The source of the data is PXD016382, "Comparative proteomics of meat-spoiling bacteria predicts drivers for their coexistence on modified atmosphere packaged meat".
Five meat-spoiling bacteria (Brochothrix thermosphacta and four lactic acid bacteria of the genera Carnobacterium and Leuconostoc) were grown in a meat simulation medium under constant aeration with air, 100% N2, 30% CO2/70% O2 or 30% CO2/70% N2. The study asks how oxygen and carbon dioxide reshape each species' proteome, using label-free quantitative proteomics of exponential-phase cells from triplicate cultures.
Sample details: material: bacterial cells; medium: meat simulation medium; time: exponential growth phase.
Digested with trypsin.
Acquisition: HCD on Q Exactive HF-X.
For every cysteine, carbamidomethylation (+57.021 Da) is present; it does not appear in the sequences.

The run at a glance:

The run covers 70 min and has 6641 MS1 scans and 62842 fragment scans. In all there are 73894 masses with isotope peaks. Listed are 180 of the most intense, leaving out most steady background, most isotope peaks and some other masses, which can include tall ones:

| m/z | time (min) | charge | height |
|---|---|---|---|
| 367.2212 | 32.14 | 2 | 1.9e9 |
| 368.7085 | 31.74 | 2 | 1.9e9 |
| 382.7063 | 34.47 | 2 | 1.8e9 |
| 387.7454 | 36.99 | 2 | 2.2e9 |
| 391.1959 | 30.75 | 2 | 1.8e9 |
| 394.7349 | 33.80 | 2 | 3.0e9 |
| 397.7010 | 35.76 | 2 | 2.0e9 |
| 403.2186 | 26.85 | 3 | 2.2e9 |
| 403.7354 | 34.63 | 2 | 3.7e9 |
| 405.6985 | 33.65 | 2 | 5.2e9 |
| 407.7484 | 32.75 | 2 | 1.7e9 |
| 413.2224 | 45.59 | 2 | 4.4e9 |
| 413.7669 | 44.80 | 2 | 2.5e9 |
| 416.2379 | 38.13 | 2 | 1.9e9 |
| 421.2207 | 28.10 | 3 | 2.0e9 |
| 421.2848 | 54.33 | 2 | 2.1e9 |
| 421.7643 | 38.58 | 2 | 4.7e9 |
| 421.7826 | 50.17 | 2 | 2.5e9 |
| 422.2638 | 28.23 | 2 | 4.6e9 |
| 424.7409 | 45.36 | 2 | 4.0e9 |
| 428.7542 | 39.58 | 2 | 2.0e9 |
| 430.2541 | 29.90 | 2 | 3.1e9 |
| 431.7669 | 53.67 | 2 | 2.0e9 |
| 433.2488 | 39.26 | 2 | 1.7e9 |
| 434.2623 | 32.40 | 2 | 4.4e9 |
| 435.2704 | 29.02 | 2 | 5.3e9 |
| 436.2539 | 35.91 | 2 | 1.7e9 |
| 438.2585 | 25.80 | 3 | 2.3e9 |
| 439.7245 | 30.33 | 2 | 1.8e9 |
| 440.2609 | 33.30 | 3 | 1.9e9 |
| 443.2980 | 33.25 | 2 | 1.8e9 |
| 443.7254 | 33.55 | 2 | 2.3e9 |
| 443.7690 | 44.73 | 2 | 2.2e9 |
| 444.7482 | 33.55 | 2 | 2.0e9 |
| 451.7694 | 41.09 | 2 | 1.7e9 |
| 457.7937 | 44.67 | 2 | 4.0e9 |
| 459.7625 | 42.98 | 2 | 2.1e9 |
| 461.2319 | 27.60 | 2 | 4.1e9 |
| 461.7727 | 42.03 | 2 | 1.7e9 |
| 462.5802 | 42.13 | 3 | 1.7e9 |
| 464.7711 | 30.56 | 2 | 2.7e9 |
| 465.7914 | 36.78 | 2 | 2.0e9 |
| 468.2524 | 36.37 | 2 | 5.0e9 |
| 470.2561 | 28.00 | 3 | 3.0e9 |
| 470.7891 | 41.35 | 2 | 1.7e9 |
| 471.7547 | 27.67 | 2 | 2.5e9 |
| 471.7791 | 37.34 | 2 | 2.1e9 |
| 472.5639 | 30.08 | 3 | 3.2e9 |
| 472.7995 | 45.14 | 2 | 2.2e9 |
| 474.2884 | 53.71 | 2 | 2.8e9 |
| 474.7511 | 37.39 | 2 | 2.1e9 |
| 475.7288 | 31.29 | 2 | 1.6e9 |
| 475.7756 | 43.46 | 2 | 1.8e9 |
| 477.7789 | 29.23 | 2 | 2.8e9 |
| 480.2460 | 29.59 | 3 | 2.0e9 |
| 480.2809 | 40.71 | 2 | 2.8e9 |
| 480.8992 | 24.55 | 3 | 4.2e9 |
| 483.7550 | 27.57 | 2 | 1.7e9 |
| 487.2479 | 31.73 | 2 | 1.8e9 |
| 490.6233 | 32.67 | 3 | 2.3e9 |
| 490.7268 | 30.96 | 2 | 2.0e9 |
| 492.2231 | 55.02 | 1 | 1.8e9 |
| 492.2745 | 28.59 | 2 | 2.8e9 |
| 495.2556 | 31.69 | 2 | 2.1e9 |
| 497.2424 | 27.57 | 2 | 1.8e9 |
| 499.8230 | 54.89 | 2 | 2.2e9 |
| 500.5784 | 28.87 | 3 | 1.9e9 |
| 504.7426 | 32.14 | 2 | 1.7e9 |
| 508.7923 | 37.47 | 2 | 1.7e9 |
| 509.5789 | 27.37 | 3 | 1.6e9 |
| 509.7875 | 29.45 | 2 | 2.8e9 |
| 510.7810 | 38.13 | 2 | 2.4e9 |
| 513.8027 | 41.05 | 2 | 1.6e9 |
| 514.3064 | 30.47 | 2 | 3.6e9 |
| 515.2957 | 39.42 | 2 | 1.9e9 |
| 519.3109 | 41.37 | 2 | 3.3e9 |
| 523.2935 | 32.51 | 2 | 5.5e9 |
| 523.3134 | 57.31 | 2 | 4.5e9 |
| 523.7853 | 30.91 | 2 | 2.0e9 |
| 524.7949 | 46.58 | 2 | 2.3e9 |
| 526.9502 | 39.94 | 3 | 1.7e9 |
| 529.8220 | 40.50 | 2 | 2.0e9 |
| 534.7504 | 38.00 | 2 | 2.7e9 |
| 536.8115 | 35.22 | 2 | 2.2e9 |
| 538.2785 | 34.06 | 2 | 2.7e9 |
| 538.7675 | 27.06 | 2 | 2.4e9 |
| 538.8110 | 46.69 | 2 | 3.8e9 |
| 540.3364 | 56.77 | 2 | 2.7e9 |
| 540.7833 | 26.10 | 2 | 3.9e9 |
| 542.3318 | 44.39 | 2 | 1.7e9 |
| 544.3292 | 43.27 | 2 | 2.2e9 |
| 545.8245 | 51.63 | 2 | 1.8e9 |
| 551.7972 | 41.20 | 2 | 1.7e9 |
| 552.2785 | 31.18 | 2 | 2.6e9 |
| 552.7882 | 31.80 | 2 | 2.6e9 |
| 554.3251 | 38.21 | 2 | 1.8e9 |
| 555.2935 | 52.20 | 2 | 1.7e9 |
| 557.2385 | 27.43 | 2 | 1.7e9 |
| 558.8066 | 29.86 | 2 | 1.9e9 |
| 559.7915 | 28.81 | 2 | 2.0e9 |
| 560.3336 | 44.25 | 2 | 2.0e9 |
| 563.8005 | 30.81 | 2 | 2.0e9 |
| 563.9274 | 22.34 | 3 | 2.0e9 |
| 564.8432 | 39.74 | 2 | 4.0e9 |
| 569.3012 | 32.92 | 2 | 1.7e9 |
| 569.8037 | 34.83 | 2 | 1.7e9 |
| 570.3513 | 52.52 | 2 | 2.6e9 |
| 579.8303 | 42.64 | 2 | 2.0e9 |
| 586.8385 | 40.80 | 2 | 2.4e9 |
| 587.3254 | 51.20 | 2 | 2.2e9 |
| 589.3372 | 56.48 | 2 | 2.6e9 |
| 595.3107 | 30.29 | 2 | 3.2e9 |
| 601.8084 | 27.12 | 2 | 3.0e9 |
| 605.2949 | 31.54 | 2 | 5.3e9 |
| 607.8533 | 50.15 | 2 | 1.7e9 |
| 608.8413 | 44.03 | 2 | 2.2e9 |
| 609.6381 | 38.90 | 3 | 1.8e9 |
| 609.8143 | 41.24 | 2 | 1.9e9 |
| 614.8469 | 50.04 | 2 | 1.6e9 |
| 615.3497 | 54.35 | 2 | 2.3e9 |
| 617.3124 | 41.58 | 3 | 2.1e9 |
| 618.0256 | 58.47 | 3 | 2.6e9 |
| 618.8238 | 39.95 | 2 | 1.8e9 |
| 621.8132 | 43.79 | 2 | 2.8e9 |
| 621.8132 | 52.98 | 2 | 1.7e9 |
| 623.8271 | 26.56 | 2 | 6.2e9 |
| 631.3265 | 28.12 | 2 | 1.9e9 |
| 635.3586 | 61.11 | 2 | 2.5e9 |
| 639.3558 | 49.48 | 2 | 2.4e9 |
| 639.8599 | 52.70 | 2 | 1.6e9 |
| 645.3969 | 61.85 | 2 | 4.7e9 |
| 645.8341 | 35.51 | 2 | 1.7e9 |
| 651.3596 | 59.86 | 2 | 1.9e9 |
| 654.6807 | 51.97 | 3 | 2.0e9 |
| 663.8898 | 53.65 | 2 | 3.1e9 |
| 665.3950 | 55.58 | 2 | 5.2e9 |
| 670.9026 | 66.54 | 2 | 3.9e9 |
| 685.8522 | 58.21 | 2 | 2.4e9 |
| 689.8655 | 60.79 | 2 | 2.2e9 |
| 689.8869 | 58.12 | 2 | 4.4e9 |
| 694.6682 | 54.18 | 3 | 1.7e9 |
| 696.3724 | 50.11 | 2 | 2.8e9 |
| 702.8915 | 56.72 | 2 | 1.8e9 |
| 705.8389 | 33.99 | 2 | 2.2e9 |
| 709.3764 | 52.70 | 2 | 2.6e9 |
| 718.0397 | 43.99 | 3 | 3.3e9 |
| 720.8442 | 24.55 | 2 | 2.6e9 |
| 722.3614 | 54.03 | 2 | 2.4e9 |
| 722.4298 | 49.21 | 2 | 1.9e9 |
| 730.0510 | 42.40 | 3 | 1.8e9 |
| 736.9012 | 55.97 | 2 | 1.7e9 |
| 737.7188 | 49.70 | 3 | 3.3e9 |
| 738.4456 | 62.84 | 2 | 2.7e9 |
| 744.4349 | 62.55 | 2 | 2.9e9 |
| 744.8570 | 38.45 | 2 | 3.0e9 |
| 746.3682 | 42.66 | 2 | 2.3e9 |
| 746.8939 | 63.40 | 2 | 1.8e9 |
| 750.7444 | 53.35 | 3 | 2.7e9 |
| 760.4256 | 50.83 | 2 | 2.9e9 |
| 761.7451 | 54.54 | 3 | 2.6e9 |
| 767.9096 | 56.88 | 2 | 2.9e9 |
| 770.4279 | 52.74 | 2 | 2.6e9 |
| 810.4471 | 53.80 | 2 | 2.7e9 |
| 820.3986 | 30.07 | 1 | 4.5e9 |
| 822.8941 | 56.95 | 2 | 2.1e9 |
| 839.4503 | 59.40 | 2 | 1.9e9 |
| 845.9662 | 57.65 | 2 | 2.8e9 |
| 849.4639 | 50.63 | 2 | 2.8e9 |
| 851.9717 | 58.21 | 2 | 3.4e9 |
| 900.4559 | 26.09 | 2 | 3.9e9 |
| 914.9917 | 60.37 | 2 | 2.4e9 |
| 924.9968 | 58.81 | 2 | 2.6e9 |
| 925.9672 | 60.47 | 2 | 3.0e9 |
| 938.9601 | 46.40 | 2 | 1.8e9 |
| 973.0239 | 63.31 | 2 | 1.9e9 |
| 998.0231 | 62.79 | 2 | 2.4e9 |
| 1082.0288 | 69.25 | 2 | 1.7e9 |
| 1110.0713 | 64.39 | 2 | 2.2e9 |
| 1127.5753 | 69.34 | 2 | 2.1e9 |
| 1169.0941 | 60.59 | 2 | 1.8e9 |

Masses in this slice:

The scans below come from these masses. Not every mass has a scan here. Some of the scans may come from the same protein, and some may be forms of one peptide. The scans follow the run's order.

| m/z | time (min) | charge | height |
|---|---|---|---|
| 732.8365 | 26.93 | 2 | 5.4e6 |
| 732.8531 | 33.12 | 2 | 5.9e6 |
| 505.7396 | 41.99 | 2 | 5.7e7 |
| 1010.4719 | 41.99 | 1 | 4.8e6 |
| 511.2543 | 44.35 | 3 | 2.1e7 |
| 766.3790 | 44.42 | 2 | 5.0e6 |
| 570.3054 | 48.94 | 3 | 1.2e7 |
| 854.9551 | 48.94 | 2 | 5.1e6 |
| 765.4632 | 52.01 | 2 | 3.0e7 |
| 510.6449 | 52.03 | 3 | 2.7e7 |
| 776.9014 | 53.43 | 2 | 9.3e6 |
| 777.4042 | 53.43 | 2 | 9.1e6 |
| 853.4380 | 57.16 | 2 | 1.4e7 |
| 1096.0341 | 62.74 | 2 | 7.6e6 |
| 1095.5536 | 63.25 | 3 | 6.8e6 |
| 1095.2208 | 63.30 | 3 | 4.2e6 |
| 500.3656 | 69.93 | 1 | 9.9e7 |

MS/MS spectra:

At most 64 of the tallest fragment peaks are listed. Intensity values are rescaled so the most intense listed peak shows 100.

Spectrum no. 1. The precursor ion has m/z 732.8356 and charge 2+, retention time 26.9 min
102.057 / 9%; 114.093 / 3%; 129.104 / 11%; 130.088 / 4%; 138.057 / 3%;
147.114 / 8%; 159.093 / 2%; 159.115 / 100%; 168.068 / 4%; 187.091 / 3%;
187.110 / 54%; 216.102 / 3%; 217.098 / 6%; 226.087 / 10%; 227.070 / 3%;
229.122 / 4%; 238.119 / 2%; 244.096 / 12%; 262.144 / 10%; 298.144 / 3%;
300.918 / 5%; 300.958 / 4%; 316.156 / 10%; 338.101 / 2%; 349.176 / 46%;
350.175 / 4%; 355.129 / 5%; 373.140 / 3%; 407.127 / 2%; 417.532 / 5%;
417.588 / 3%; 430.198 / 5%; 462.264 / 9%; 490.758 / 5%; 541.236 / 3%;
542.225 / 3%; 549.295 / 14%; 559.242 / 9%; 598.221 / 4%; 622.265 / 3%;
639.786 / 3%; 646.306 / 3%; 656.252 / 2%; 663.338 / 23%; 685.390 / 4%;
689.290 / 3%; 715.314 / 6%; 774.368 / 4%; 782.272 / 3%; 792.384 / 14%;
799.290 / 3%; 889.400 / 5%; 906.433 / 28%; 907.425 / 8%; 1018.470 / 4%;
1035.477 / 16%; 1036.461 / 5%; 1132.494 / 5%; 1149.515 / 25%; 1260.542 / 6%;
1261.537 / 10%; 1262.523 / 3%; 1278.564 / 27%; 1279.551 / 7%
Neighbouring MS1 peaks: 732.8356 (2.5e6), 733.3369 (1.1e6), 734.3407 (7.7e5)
Identified fragments:
Imm-E 102.057
y1-H2O 129.104
y1-NH3 130.088
y1 147.114
a2 159.115
b2 187.110
int. EN-CO 216.102
int. EN-H2O 226.087
int. VE 229.122
int. EN 244.096
y2 262.144
b3-H2O 298.144
b3 316.156
y3 349.176
int. ENE-H2O 355.129
int. ENE 373.140
b4 430.198
y4 462.264
b5-H2O 541.236
b5-NH3 542.225
y5 549.295
b5 559.242
y11²⁺ 639.786
y6-NH3 646.306
b6-NH3 656.252
y6 663.338
y7-H2O 774.368
y7 792.384
y8-NH3 889.400
y8 906.433
y9 1035.477
y10-NH3 1132.494
y10 1149.515
y11-H2O 1260.542
y11-NH3 1261.537
y11 1278.564
Match: SVENENENSISDK
Assignment confidence: secure
Competing matches: n/a
Protein: GNAT family N-acetyltransferase (RAK27_14840, A0AAW9JTS2)

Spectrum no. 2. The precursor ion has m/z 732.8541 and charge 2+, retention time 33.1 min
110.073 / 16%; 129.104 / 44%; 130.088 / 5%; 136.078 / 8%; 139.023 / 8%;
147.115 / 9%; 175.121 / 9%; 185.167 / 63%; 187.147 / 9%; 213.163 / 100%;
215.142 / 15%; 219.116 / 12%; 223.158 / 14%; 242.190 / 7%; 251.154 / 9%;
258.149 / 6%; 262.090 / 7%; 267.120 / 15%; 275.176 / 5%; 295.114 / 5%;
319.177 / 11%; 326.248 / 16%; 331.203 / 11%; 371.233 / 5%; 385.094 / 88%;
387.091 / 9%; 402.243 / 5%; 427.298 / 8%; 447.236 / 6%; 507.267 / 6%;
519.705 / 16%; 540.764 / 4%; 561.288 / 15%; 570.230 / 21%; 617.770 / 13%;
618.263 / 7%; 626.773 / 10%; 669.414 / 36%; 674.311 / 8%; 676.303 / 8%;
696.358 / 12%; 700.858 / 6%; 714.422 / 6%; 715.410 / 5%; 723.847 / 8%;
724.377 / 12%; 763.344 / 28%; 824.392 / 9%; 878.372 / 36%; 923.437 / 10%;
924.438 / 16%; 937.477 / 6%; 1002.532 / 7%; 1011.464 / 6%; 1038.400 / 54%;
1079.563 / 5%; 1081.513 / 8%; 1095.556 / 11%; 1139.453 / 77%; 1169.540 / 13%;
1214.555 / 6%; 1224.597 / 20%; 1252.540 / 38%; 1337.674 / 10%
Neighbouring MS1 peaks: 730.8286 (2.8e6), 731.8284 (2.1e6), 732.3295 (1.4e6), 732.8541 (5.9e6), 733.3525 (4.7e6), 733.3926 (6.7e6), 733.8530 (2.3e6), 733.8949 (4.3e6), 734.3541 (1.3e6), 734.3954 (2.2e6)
Identified fragments:
y1 175.121
a2 185.167
int. LT-CO 187.147
b2 213.163
int. LT 215.142
int. TC 262.090
y3 319.177
b3 326.248
b4 427.298
y4 447.236
y9²⁺ 519.705
y10²⁺ 570.230
y11-H2O²⁺ 617.770
y11-NH3²⁺ 618.263
y11²⁺ 626.773
y12-H2O²⁺ 674.311
y6 676.303
precursor-H2O²⁺ 723.847
y7 763.344
y8 878.372
y9 1038.400
y10 1139.453
y11 1252.540
Match: VLLTCDSDNQGSR
Assignment confidence: secure
Competing matches: n/a
Protein: GNAT family N-acetyltransferase (RAK27_14840, A0AAW9JTS2)
Probable co-eluting peptide: KLEGTISTETMQK, 2+, precursor 733.39. Ions: y1 147.115, b2 242.190, y2 275.176, b3 371.233, y4 507.267, y7 824.392, y8 937.477, y10 1095.556, y11 1224.597, y12 1337.674

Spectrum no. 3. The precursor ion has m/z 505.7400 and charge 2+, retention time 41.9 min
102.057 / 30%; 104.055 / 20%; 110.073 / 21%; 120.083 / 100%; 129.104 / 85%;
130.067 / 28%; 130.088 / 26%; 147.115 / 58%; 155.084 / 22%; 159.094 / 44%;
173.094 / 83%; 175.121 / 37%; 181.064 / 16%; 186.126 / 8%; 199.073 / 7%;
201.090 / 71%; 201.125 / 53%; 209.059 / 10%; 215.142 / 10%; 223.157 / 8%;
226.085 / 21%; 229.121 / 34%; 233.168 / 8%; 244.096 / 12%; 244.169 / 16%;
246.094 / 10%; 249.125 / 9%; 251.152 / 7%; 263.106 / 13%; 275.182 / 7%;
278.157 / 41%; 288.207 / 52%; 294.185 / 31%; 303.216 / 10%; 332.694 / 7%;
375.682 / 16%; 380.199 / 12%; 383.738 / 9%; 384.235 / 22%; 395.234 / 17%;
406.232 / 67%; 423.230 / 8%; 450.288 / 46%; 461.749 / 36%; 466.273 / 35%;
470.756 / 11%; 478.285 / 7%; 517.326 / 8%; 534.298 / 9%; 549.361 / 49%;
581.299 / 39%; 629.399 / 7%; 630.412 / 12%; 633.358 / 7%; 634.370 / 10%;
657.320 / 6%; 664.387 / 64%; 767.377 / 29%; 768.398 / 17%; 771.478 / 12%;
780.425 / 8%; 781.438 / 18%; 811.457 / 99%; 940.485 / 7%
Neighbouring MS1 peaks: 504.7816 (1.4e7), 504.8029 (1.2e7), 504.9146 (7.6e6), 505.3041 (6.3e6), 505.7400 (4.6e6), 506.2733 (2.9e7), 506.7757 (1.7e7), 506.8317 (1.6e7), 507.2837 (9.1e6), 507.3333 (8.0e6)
Identified fragments:
a1 102.057
Imm-F 120.083
y1-H2O 129.104
y1-NH3 130.088
y1 147.115
Imm-W 159.094
b2-H2O 226.085
b2 244.096
y2 294.185
y6-NH3²⁺ 375.682
y3 395.234
y4 466.273
y5 581.299
y6 767.377
Match: ENWDATFK
Assignment confidence: secure
Competing matches: n/a
Protein: Response regulator transcription factor (RAK27_01165, A0AAW9K1J1)
Probable co-eluting peptide: AEFDVFKR, 2+, precursor 506.27. Ions: y1 175.121, b2 201.090, y2 303.216, y3 450.288, y4 549.361, y5 664.387, y6 811.457

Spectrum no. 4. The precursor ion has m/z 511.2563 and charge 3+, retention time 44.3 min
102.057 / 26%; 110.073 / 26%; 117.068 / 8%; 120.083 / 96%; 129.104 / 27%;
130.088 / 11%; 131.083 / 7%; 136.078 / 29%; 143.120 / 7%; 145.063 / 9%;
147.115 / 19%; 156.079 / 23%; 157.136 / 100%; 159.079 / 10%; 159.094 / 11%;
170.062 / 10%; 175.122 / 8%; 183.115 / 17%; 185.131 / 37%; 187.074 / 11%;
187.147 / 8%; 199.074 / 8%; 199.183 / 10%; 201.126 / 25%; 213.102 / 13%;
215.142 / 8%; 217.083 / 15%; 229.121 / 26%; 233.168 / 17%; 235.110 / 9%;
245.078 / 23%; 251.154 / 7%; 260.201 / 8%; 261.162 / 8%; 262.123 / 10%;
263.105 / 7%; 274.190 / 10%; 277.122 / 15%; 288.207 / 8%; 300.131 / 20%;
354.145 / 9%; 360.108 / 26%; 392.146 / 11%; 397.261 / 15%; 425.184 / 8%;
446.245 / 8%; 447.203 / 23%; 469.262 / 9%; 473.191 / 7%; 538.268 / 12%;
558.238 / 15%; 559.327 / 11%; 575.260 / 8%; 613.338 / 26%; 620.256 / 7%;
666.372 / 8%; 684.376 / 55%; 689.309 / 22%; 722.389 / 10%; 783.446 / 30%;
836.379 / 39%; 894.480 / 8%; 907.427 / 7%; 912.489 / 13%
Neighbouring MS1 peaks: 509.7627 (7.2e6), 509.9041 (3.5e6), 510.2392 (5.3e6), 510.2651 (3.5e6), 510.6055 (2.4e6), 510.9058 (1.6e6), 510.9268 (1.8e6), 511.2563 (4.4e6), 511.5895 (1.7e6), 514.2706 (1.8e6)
Identified fragments:
Imm-E 102.057
Imm-H 110.073
Imm-F 120.083
y1-H2O 129.104
y1-NH3 130.088
y1 147.115
a2 201.126
b2 229.121
y2 260.201
int. TDH 354.145
int. DED 360.108
y3 397.261
int. ATDH 425.184
b4 473.191
y5 613.338
y6-H2O 666.372
y6 684.376
y7 783.446
y8-H2O 894.480
y8 912.489
Match: LDEDFEVATDHLK
Assignment confidence: secure
Competing matches: n/a
Protein: Response regulator transcription factor (RAK27_01165, A0AAW9K1J1)

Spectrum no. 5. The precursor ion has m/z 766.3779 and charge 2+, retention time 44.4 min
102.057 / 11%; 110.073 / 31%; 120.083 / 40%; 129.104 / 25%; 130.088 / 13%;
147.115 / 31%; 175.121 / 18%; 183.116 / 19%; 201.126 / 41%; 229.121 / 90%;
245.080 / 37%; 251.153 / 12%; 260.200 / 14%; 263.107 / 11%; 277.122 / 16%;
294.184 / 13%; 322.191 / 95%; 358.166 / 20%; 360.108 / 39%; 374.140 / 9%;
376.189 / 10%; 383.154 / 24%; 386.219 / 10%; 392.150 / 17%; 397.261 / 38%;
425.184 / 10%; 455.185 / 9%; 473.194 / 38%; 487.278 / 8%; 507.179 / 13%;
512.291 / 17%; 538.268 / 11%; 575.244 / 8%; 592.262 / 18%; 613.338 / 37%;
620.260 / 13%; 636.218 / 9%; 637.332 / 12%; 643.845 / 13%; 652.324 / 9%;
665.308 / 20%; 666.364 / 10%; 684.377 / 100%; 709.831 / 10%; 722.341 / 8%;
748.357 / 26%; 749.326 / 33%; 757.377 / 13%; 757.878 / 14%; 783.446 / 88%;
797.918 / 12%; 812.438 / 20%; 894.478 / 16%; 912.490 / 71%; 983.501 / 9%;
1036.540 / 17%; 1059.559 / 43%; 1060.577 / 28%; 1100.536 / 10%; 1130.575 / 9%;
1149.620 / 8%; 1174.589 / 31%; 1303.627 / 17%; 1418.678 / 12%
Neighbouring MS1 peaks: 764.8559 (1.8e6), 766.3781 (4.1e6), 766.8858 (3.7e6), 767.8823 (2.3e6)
Same neutral mass as scan 4, in a different charge state and at about the same time. The peaks in common include scan 4's b4, y1, y2, y3, y5, y6, y7 and y8.
Identified fragments:
Imm-E 102.057
Imm-H 110.073
Imm-F 120.083
y1-H2O 129.104
y1-NH3 130.088
y1 147.115
a2 201.126
b2 229.121
int. DE 245.080
int. HL 251.153
y2 260.200
int. DF 263.107
int. FE 277.122
b3 358.166
int. DED 360.108
int. EDF-H2O 374.140
int. FEV 376.189
int. EDF 392.150
y3 397.261
int. ATDH 425.184
b4-H2O 455.185
b4 473.194
int. DEDF 507.179
y4 512.291
y5 613.338
b5 620.260
y11²⁺ 652.324
y6-H2O 666.364
y6 684.377
y12²⁺ 709.831
precursor-H2O²⁺ 757.377
precursor-H2O²⁺ M+1 757.878
y7 783.446
y8-H2O 894.478
y8 912.490
y9 1059.559
y10 1174.589
y11 1303.627
Match: LDEDFEVATDHLK
Assignment confidence: secure
Competing matches: n/a
Protein: Response regulator transcription factor (RAK27_01165, A0AAW9K1J1)
Probable co-eluting peptide: VGVM[+15.9949]FGNPEVTPGGR, 2+, precursor 766.89. Ions: y1 175.121, y4 386.219, y8 812.438, y10 983.501, y11 1130.575

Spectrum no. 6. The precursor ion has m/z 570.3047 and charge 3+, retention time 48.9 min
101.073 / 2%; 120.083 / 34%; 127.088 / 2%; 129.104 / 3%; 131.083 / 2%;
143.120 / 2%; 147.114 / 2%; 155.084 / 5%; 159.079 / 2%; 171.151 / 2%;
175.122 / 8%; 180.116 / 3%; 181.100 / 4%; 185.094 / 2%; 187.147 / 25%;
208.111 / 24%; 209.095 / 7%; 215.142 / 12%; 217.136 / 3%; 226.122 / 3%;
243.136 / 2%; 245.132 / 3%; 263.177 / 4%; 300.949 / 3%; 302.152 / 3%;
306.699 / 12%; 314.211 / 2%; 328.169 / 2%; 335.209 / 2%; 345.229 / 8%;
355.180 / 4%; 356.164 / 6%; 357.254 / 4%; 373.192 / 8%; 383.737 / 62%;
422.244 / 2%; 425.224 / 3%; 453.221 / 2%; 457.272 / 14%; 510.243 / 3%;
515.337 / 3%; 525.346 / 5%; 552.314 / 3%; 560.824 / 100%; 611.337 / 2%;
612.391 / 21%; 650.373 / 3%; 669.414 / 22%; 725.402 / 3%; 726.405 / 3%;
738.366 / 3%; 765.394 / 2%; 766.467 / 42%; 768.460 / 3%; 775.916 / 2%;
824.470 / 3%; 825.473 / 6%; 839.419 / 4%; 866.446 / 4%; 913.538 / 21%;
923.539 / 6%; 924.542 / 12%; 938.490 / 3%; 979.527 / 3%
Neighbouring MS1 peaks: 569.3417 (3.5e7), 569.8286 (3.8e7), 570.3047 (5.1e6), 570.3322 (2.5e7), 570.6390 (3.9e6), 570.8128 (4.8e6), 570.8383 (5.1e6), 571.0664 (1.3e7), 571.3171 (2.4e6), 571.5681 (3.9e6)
Identified fragments:
a2 131.083
b2 159.079
y1 175.122
y10²⁺ 611.337
y5 650.373
y6 765.394
y13²⁺ 775.916
y7 866.446
y8 979.527
Match: ASDTLELLTDSPYKR
Assignment confidence: probable
Competing matches: n/a
Protein: Histidine phosphatase family protein (RAK27_09675, A0AAW9K9I2)

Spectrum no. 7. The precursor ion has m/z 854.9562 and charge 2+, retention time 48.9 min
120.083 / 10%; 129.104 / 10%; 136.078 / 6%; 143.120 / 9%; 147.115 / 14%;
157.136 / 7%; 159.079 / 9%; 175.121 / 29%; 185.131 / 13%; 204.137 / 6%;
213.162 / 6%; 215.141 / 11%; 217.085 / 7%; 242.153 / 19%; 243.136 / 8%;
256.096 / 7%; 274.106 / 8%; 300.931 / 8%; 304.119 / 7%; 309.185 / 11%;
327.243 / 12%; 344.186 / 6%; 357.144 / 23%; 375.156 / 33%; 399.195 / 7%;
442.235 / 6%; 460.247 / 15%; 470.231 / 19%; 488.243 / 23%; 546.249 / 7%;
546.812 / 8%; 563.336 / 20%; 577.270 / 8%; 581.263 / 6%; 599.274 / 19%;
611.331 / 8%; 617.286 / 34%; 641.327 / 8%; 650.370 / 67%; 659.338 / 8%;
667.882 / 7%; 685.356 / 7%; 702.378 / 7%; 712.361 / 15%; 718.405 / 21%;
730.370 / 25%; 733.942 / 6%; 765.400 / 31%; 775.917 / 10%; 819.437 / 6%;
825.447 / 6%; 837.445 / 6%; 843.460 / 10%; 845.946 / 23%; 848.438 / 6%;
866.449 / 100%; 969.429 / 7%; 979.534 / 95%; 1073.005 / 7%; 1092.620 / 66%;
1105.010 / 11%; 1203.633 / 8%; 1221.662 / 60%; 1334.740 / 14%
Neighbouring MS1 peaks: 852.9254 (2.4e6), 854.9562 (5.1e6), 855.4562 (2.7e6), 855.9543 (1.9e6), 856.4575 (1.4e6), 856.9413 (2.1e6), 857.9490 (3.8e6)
Same neutral mass as scan 6, at another charge and at about the same time. The peaks in common include that scan's b2, y1, y5, y6, y7, y8, y10²⁺ and y13²⁺.
Identified fragments:
Imm-Y 136.078
b2 159.079
y1 175.121
int. TL 215.141
int. DT 217.085
int. LE 243.136
b3-H2O 256.096
b3 274.106
int. SDT 304.119
int. TLE 344.186
b4-H2O 357.144
b4 375.156
a5 460.247
b5-H2O 470.231
b5 488.243
y9²⁺ 546.812
y4 563.336
b6-H2O 599.274
y10²⁺ 611.331
b6 617.286
y5 650.370
y11²⁺ 667.882
a7 702.378
b7-H2O 712.361
y12²⁺ 718.405
b7 730.370
y6 765.400
y13²⁺ 775.917
y14²⁺ 819.437
b8-H2O 825.447
b8 843.460
precursor-H2O²⁺ 845.946
y7-H2O 848.438
y7 866.449
y8 979.534
y9 1092.620
y10 1221.662
y11 1334.740
Match: ASDTLELLTDSPYKR
Assignment confidence: secure
Competing matches: n/a
Protein: Histidine phosphatase family protein (RAK27_09675, A0AAW9K9I2)

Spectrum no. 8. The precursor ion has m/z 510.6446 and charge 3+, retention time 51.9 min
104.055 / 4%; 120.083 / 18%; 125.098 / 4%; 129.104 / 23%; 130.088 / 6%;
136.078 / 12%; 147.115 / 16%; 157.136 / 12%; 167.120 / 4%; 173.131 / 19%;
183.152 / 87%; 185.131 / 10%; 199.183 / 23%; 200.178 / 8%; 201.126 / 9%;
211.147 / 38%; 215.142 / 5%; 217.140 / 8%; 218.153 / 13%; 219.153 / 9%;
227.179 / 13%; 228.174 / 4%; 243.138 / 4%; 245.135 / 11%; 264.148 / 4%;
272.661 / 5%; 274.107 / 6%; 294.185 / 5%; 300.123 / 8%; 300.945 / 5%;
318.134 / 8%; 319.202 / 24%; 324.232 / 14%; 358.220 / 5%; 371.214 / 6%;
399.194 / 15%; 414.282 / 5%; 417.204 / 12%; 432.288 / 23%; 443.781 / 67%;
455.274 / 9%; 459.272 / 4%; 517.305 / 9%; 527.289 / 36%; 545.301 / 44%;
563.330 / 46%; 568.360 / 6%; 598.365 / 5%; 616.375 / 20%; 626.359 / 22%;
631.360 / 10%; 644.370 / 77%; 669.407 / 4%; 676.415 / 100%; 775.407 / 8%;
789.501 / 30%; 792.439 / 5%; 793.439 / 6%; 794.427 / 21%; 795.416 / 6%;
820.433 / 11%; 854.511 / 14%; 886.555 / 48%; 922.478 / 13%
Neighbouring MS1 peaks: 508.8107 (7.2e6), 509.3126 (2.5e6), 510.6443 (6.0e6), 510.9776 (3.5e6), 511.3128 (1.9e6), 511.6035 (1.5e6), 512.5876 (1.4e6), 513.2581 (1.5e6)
Identified fragments:
Imm-M 104.055
y1-H2O 129.104
y1-NH3 130.088
y1 147.115
int. II-CO 199.183
a2 200.178
y2-NH3 201.126
b2-NH3 211.147
int. LT 215.142
int. IM-CO 217.140
y2 218.153
int. II 227.179
b2 228.174
int. IM 245.135
b5-H2O²⁺ 264.148
int. SET-H2O 300.123
int. SET 318.134
y3 319.202
int. PII 324.232
int. IIM 358.220
b7²⁺ 371.214
int. VSET 417.204
y4 432.288
y8²⁺ 443.781
int. PIIM 455.274
int. IMLT 459.272
a5 517.305
b5-H2O 527.289
b5 545.301
y5 563.330
int. PIIML 568.360
a6 616.375
b6-H2O 626.359
b6 644.370
int. PIIMLT 669.407
y6 676.415
y7 789.501
b8 854.511
y8 886.555
Match: KVSETVPIIMLTAK
Assignment confidence: secure
Competing matches: n/a
Protein: Response regulator transcription factor (RAK27_01165, A0AAW9K1J1)

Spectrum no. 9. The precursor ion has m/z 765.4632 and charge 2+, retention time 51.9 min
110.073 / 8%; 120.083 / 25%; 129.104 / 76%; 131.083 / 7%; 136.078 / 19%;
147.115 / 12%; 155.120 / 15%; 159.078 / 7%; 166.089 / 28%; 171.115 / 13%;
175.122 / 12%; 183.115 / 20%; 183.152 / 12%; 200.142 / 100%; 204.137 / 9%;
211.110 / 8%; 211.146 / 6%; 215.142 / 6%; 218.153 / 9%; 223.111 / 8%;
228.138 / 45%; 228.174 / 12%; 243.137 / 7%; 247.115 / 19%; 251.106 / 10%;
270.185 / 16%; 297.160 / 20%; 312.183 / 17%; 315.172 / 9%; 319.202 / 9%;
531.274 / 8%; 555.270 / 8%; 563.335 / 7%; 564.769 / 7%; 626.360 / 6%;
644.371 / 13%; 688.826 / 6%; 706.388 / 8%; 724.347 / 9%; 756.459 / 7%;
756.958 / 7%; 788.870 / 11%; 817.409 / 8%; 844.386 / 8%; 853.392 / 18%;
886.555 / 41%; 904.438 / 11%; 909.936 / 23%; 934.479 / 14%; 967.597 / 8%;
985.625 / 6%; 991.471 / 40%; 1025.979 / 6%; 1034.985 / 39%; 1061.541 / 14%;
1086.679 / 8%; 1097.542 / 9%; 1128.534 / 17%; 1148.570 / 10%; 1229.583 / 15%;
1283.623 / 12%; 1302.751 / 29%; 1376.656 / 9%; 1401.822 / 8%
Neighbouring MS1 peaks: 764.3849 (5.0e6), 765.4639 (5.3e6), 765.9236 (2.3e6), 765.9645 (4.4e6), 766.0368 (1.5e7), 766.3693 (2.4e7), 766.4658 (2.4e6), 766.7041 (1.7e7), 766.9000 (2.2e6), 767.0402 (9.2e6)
Same neutral mass as scan 8, in a different charge state and at about the same time. Shared peaks include that scan's b2, b6, y1, y2, y3, y5 and y8.
Identified fragments:
y1-H2O 129.104
y1 147.115
y2-H2O 200.142
b2-NH3 211.146
y2 218.153
b2 228.174
y3 319.202
y5 563.335
b6-H2O 626.360
b6 644.371
precursor-H2O²⁺ 756.459
precursor-H2O²⁺ M+1 756.958
y8 886.555
b9 967.597
y9 985.625
y10 1086.679
y12 1302.751
y13 1401.822
Match: KVSETVPIIMLTAK
Assignment confidence: secure
Competing matches: n/a
Protein: Response regulator transcription factor (RAK27_01165, A0AAW9K1J1)
Probable co-eluting peptide: NLSYLEEAFTHSSYVNEHR, 3+, precursor 766.04. Ions: y1 175.122, b2 228.138, y2 312.183, b3 315.172, y4 555.270, y6 817.409, y7 904.438, y8 991.471, y9 1128.534, y10 1229.583, y11 1376.656

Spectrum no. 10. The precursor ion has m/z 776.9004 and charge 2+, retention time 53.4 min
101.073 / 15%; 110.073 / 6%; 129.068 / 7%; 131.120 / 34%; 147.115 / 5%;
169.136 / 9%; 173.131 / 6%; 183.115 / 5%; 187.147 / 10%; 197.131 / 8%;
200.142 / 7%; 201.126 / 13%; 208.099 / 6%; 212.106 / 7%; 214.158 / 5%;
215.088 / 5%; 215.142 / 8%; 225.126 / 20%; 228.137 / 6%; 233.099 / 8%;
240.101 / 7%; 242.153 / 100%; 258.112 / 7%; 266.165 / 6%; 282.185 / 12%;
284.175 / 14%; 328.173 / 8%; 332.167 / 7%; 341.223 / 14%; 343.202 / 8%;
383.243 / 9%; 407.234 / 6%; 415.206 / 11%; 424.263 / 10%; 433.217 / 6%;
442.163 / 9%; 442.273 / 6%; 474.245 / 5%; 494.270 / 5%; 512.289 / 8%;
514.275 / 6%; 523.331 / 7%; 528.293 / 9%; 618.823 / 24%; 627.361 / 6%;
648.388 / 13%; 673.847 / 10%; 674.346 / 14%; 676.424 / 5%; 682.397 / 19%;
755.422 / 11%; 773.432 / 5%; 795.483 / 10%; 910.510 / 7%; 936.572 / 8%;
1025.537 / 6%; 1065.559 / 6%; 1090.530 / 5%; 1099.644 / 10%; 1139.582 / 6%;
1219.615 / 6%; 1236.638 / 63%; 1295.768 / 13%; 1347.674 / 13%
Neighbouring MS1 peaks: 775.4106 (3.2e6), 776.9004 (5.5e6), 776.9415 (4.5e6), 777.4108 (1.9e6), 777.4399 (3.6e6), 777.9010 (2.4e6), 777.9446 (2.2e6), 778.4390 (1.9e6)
Identified fragments:
y1 147.115
y3 407.234
y4 494.270
y9 1065.559
Match: ASDTLELLTDSPYK
Assignment confidence: uncertain
Competing matches: n/a
Protein: Histidine phosphatase family protein (RAK27_09675, A0AAW9K9I2), if the peptide is right

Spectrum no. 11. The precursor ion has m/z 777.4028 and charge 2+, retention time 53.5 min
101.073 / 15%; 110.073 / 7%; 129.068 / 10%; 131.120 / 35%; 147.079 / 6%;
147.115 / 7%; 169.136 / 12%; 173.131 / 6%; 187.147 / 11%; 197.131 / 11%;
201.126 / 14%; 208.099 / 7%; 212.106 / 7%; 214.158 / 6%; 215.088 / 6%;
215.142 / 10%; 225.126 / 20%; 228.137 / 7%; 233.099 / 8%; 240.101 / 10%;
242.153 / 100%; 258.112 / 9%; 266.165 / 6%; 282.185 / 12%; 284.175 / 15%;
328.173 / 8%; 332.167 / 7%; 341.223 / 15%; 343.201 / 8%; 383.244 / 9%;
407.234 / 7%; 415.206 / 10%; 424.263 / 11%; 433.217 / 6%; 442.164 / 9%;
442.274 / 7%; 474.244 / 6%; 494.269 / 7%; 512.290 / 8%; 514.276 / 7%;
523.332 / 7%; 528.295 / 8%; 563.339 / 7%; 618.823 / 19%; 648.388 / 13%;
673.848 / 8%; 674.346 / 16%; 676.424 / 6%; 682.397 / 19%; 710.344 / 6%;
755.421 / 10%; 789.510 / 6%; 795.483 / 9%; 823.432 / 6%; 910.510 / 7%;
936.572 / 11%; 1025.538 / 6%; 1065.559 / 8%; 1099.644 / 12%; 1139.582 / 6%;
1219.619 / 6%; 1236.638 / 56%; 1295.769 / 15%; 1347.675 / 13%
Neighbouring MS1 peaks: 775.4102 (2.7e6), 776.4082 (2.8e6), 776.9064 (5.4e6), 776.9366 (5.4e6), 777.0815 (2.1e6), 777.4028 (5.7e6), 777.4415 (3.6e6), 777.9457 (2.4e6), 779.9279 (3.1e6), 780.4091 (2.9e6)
Identified fragments:
y1 147.115
y3 407.234
y4 494.269
y6 710.344
y7 823.432
y9 1065.559
Match: ASDTLELLTDSPYK isolated at M+1
Assignment confidence: favoured
Competing matches: n/a
Protein: Histidine phosphatase family protein (RAK27_09675, A0AAW9K9I2), if the peptide is right

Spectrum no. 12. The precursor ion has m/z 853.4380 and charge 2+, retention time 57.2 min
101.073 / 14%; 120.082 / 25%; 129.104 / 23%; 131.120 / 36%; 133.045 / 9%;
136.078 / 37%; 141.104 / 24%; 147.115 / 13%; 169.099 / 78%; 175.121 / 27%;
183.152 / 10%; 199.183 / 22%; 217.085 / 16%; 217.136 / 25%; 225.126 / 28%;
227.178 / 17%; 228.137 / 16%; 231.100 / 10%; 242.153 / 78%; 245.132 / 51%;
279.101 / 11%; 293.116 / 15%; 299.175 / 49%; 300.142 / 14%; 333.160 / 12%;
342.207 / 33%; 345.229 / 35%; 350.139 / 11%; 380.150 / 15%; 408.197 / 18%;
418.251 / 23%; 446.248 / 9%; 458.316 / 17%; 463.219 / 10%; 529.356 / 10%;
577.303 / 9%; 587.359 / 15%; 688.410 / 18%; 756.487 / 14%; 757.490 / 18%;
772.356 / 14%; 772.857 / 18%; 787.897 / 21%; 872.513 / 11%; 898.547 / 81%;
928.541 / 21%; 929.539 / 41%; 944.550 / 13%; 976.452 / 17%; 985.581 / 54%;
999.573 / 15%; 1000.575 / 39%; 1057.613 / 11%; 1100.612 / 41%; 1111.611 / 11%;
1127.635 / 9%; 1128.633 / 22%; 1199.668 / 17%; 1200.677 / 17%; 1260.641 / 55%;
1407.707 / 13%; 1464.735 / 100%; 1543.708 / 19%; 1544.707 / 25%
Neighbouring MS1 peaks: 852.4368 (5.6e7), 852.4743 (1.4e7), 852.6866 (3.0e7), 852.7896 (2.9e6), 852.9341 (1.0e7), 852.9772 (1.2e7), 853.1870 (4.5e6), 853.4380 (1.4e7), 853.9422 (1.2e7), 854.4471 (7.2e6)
Identified fragments:
Imm-Q 101.073
Imm-F 120.082
Imm-C(cam) 133.045
y1 175.121
b2-NH3 225.126
int. TE 231.100
b2 242.153
b3 299.175
int. QGF 333.160
y3 345.229
a4 418.251
b4 446.248
y4 458.316
y5 587.359
y6 688.410
y14-H2O²⁺ 787.897
y8 898.547
y9 985.581
y10 1100.612
y11 1260.641
y12 1407.707
y13 1464.735
Match: IQGFCDSPLTEIGIR
Assignment confidence: probable
Competing matches: n/a
Protein: Histidine phosphatase family protein (RAK27_09675, A0AAW9K9I2)
Probable co-eluting peptide: LLDYAQAGDNIGALLR, 2+, precursor 851.97. Ions: b2 227.178, b3 342.207, y5 529.356, y7 756.487, y10 999.573, y11 1127.635

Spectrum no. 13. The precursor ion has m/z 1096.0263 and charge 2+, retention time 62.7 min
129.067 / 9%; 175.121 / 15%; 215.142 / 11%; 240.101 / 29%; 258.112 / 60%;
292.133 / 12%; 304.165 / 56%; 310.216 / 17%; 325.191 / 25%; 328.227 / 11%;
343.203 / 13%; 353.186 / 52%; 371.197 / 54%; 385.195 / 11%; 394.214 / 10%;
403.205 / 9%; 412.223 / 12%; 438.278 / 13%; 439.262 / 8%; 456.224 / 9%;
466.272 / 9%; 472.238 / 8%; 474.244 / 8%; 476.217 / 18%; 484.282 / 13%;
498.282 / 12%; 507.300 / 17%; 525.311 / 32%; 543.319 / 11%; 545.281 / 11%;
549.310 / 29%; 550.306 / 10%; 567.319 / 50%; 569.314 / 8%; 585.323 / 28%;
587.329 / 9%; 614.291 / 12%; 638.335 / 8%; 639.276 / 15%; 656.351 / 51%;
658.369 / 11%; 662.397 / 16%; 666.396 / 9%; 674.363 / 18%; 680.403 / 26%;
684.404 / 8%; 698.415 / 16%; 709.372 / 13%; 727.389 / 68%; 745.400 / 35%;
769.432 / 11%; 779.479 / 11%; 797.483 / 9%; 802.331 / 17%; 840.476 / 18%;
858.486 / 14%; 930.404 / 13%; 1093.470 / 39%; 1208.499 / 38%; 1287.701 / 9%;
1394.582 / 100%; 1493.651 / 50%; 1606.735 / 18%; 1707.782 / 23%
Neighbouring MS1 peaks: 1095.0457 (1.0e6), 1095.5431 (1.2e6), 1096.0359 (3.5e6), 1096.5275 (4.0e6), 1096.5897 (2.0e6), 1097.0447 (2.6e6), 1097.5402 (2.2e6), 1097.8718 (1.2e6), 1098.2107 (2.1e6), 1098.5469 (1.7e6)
Identified fragments:
y1 175.121
int. LT 215.142
b2-H2O 240.101
b2 258.112
int. YQ 292.133
y2 304.165
int. LLT-H2O 310.216
int. LLT 328.227
a3 343.203
b3-H2O 353.186
b3 371.197
b4-H2O 466.272
y4 476.217
b4 484.282
b5-H2O 567.319
y5 639.276
b6-H2O 680.403
b6 698.415
b7-H2O 779.479
b7 797.483
y7 930.404
y8 1093.470
y9 1208.499
y10 1394.582
y11 1493.651
y12 1606.735
y13 1707.782
Match: EQLLTLVWDYQYYGDER
Assignment confidence: favoured
Competing matches: EQLLTIVWDYQYYGDER, outside chance
Protein: Response regulator transcription factor (RAK27_01165, A0AAW9K1J1)

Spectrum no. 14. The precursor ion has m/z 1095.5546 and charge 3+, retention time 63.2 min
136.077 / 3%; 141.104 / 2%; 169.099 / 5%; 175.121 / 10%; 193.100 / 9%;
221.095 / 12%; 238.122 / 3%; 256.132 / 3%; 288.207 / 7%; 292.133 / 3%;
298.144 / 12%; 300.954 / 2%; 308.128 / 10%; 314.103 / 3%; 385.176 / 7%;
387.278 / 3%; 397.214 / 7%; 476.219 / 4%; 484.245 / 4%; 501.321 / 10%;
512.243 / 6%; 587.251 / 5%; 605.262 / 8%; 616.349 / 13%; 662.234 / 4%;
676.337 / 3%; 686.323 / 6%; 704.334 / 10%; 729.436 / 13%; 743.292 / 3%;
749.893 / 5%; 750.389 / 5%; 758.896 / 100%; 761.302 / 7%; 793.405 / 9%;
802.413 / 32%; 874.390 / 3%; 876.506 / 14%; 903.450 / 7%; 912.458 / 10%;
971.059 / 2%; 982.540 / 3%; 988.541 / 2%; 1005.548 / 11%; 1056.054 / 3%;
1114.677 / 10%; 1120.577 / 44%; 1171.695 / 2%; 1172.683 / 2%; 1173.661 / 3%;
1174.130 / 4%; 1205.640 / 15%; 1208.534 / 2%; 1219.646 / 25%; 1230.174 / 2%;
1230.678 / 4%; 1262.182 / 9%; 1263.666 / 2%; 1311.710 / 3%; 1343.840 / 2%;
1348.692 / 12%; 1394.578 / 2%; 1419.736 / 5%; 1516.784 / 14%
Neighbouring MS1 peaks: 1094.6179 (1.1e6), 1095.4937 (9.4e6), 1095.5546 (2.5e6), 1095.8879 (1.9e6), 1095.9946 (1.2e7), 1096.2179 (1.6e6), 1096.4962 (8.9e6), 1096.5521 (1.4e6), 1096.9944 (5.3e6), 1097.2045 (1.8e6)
Identified fragments:
Imm-Y 136.077
y1 175.121
b3-H2O 314.103
b6 662.234
b7-H2O 743.292
b7 761.302
b8 874.390
y18²⁺ 982.540
y19²⁺ 1056.054
y10 1114.677
y20²⁺ 1120.577
y22²⁺ 1205.640
y23-CH4SO²⁺ 1230.174
y23-CH4SO²⁺ M+1 1230.678
y23²⁺ 1262.182
y24²⁺ 1311.710
Match: DSESDQVIGLEM[+15.9949]GADDYVTKPFSPLTLIAR isolated at M+1
Assignment confidence: probable
Competing matches: n/a
Protein: Response regulator transcription factor (RAK27_01165, A0AAW9K1J1)

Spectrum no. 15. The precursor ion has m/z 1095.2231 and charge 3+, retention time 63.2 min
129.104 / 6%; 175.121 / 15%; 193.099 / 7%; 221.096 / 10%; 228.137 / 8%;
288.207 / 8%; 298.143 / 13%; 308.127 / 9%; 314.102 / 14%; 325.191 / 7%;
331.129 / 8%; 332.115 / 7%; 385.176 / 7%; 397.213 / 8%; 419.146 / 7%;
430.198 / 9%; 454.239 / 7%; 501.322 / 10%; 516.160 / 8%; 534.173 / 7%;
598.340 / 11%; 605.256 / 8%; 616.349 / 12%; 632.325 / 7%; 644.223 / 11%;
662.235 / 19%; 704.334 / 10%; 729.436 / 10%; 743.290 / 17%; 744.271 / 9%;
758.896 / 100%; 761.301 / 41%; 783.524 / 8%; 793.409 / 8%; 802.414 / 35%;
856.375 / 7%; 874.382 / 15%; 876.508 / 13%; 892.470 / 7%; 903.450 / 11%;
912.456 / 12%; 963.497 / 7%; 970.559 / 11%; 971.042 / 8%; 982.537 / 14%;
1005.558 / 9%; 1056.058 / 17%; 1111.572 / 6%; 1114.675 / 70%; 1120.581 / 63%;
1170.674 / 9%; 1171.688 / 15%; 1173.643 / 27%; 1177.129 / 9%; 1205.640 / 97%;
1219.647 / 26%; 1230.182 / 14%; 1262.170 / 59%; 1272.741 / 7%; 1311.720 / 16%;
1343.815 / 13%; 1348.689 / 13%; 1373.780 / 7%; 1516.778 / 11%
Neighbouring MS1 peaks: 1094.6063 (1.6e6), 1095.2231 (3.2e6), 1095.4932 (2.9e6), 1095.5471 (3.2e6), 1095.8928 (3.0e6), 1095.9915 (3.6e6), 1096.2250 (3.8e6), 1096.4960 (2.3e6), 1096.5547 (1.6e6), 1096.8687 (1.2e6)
Identified fragments:
y1 175.121
int. QV 228.137
b3-H2O 314.102
int. SDQ 331.129
b3 332.115
b4 419.146
int. SDQV 430.198
b5-H2O 516.160
b5 534.173
b6-H2O 644.223
b6 662.235
b7-H2O 743.290
b7-NH3 744.271
b7 761.301
y7 783.524
b8-H2O 856.375
b8 874.382
y18²⁺ 982.537
y19²⁺ 1056.058
y20-H2O²⁺ 1111.572
y10 1114.675
y20²⁺ 1120.581
y21²⁺ 1177.129
y22²⁺ 1205.640
y23-CH4SO²⁺ 1230.182
y23²⁺ 1262.170
y24²⁺ 1311.720
y12 1343.815
Match: DSESDQVIGLEM[+15.9949]GADDYVTKPFSPLTLIAR
Assignment confidence: probable
Competing matches: n/a
Protein: Response regulator transcription factor (RAK27_01165, A0AAW9K1J1)

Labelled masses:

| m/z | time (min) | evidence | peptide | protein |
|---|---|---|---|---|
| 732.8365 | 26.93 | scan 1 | SVENENENSISDK | GNAT family N-acetyltransferase (A0AAW9JTS2) |
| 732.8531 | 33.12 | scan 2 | VLLTCDSDNQGSR | GNAT family N-acetyltransferase (A0AAW9JTS2) |
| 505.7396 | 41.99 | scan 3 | ENWDATFK | Response regulator transcription factor (A0AAW9K1J1) |
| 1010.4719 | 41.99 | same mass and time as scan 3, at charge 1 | ENWDATFK | Response regulator transcription factor (A0AAW9K1J1) |
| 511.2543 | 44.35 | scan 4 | LDEDFEVATDHLK | Response regulator transcription factor (A0AAW9K1J1) |
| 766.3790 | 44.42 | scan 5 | LDEDFEVATDHLK | Response regulator transcription factor (A0AAW9K1J1) |
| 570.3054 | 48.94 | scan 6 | ASDTLELLTDSPYKR | Histidine phosphatase family protein (A0AAW9K9I2) |
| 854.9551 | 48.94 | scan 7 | ASDTLELLTDSPYKR | Histidine phosphatase family protein (A0AAW9K9I2) |
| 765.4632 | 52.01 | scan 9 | KVSETVPIIMLTAK | Response regulator transcription factor (A0AAW9K1J1) |
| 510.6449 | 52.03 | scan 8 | KVSETVPIIMLTAK | Response regulator transcription factor (A0AAW9K1J1) |
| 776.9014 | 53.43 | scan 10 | ASDTLELLTDSPYK (only a guess) | Histidine phosphatase family protein (A0AAW9K9I2), if the peptide is right |
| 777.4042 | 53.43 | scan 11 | ASDTLELLTDSPYK isolated at M+1 (uncertain) | Histidine phosphatase family protein (A0AAW9K9I2), if the peptide is right |
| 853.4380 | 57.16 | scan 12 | IQGFCDSPLTEIGIR | Histidine phosphatase family protein (A0AAW9K9I2) |
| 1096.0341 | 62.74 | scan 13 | EQLLTLVWDYQYYGDER (I or L uncertain) | Response regulator transcription factor (A0AAW9K1J1) |
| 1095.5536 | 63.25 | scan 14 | DSESDQVIGLEM[+15.9949]GADDYVTKPFSPLTLIAR isolated at M+1 | Response regulator transcription factor (A0AAW9K1J1) |
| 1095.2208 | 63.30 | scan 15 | DSESDQVIGLEM[+15.9949]GADDYVTKPFSPLTLIAR | Response regulator transcription factor (A0AAW9K1J1) |
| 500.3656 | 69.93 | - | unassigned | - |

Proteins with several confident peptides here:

- Scans 1 and 2: 2 peptides of GNAT family N-acetyltransferase (RAK27_14840, A0AAW9JTS2). These scans cover residues 49-61 and 132-144 of its 175 residues.
- Scans 3, 4, 5, 8, 9, 13, 14 and 15: 5 peptides of Response regulator transcription factor (RAK27_01165, A0AAW9K1J1). These scans cover residues 23-30, 70-113, 134-146 and 186-202 of its 239 residues.
- Scans 6, 7 and 12: 2 peptides of Histidine phosphatase family protein (RAK27_09675, A0AAW9K9I2). These scans cover residues 20-34 and 61-75 of its 192 residues. Scans 10 and 11 may belong here too.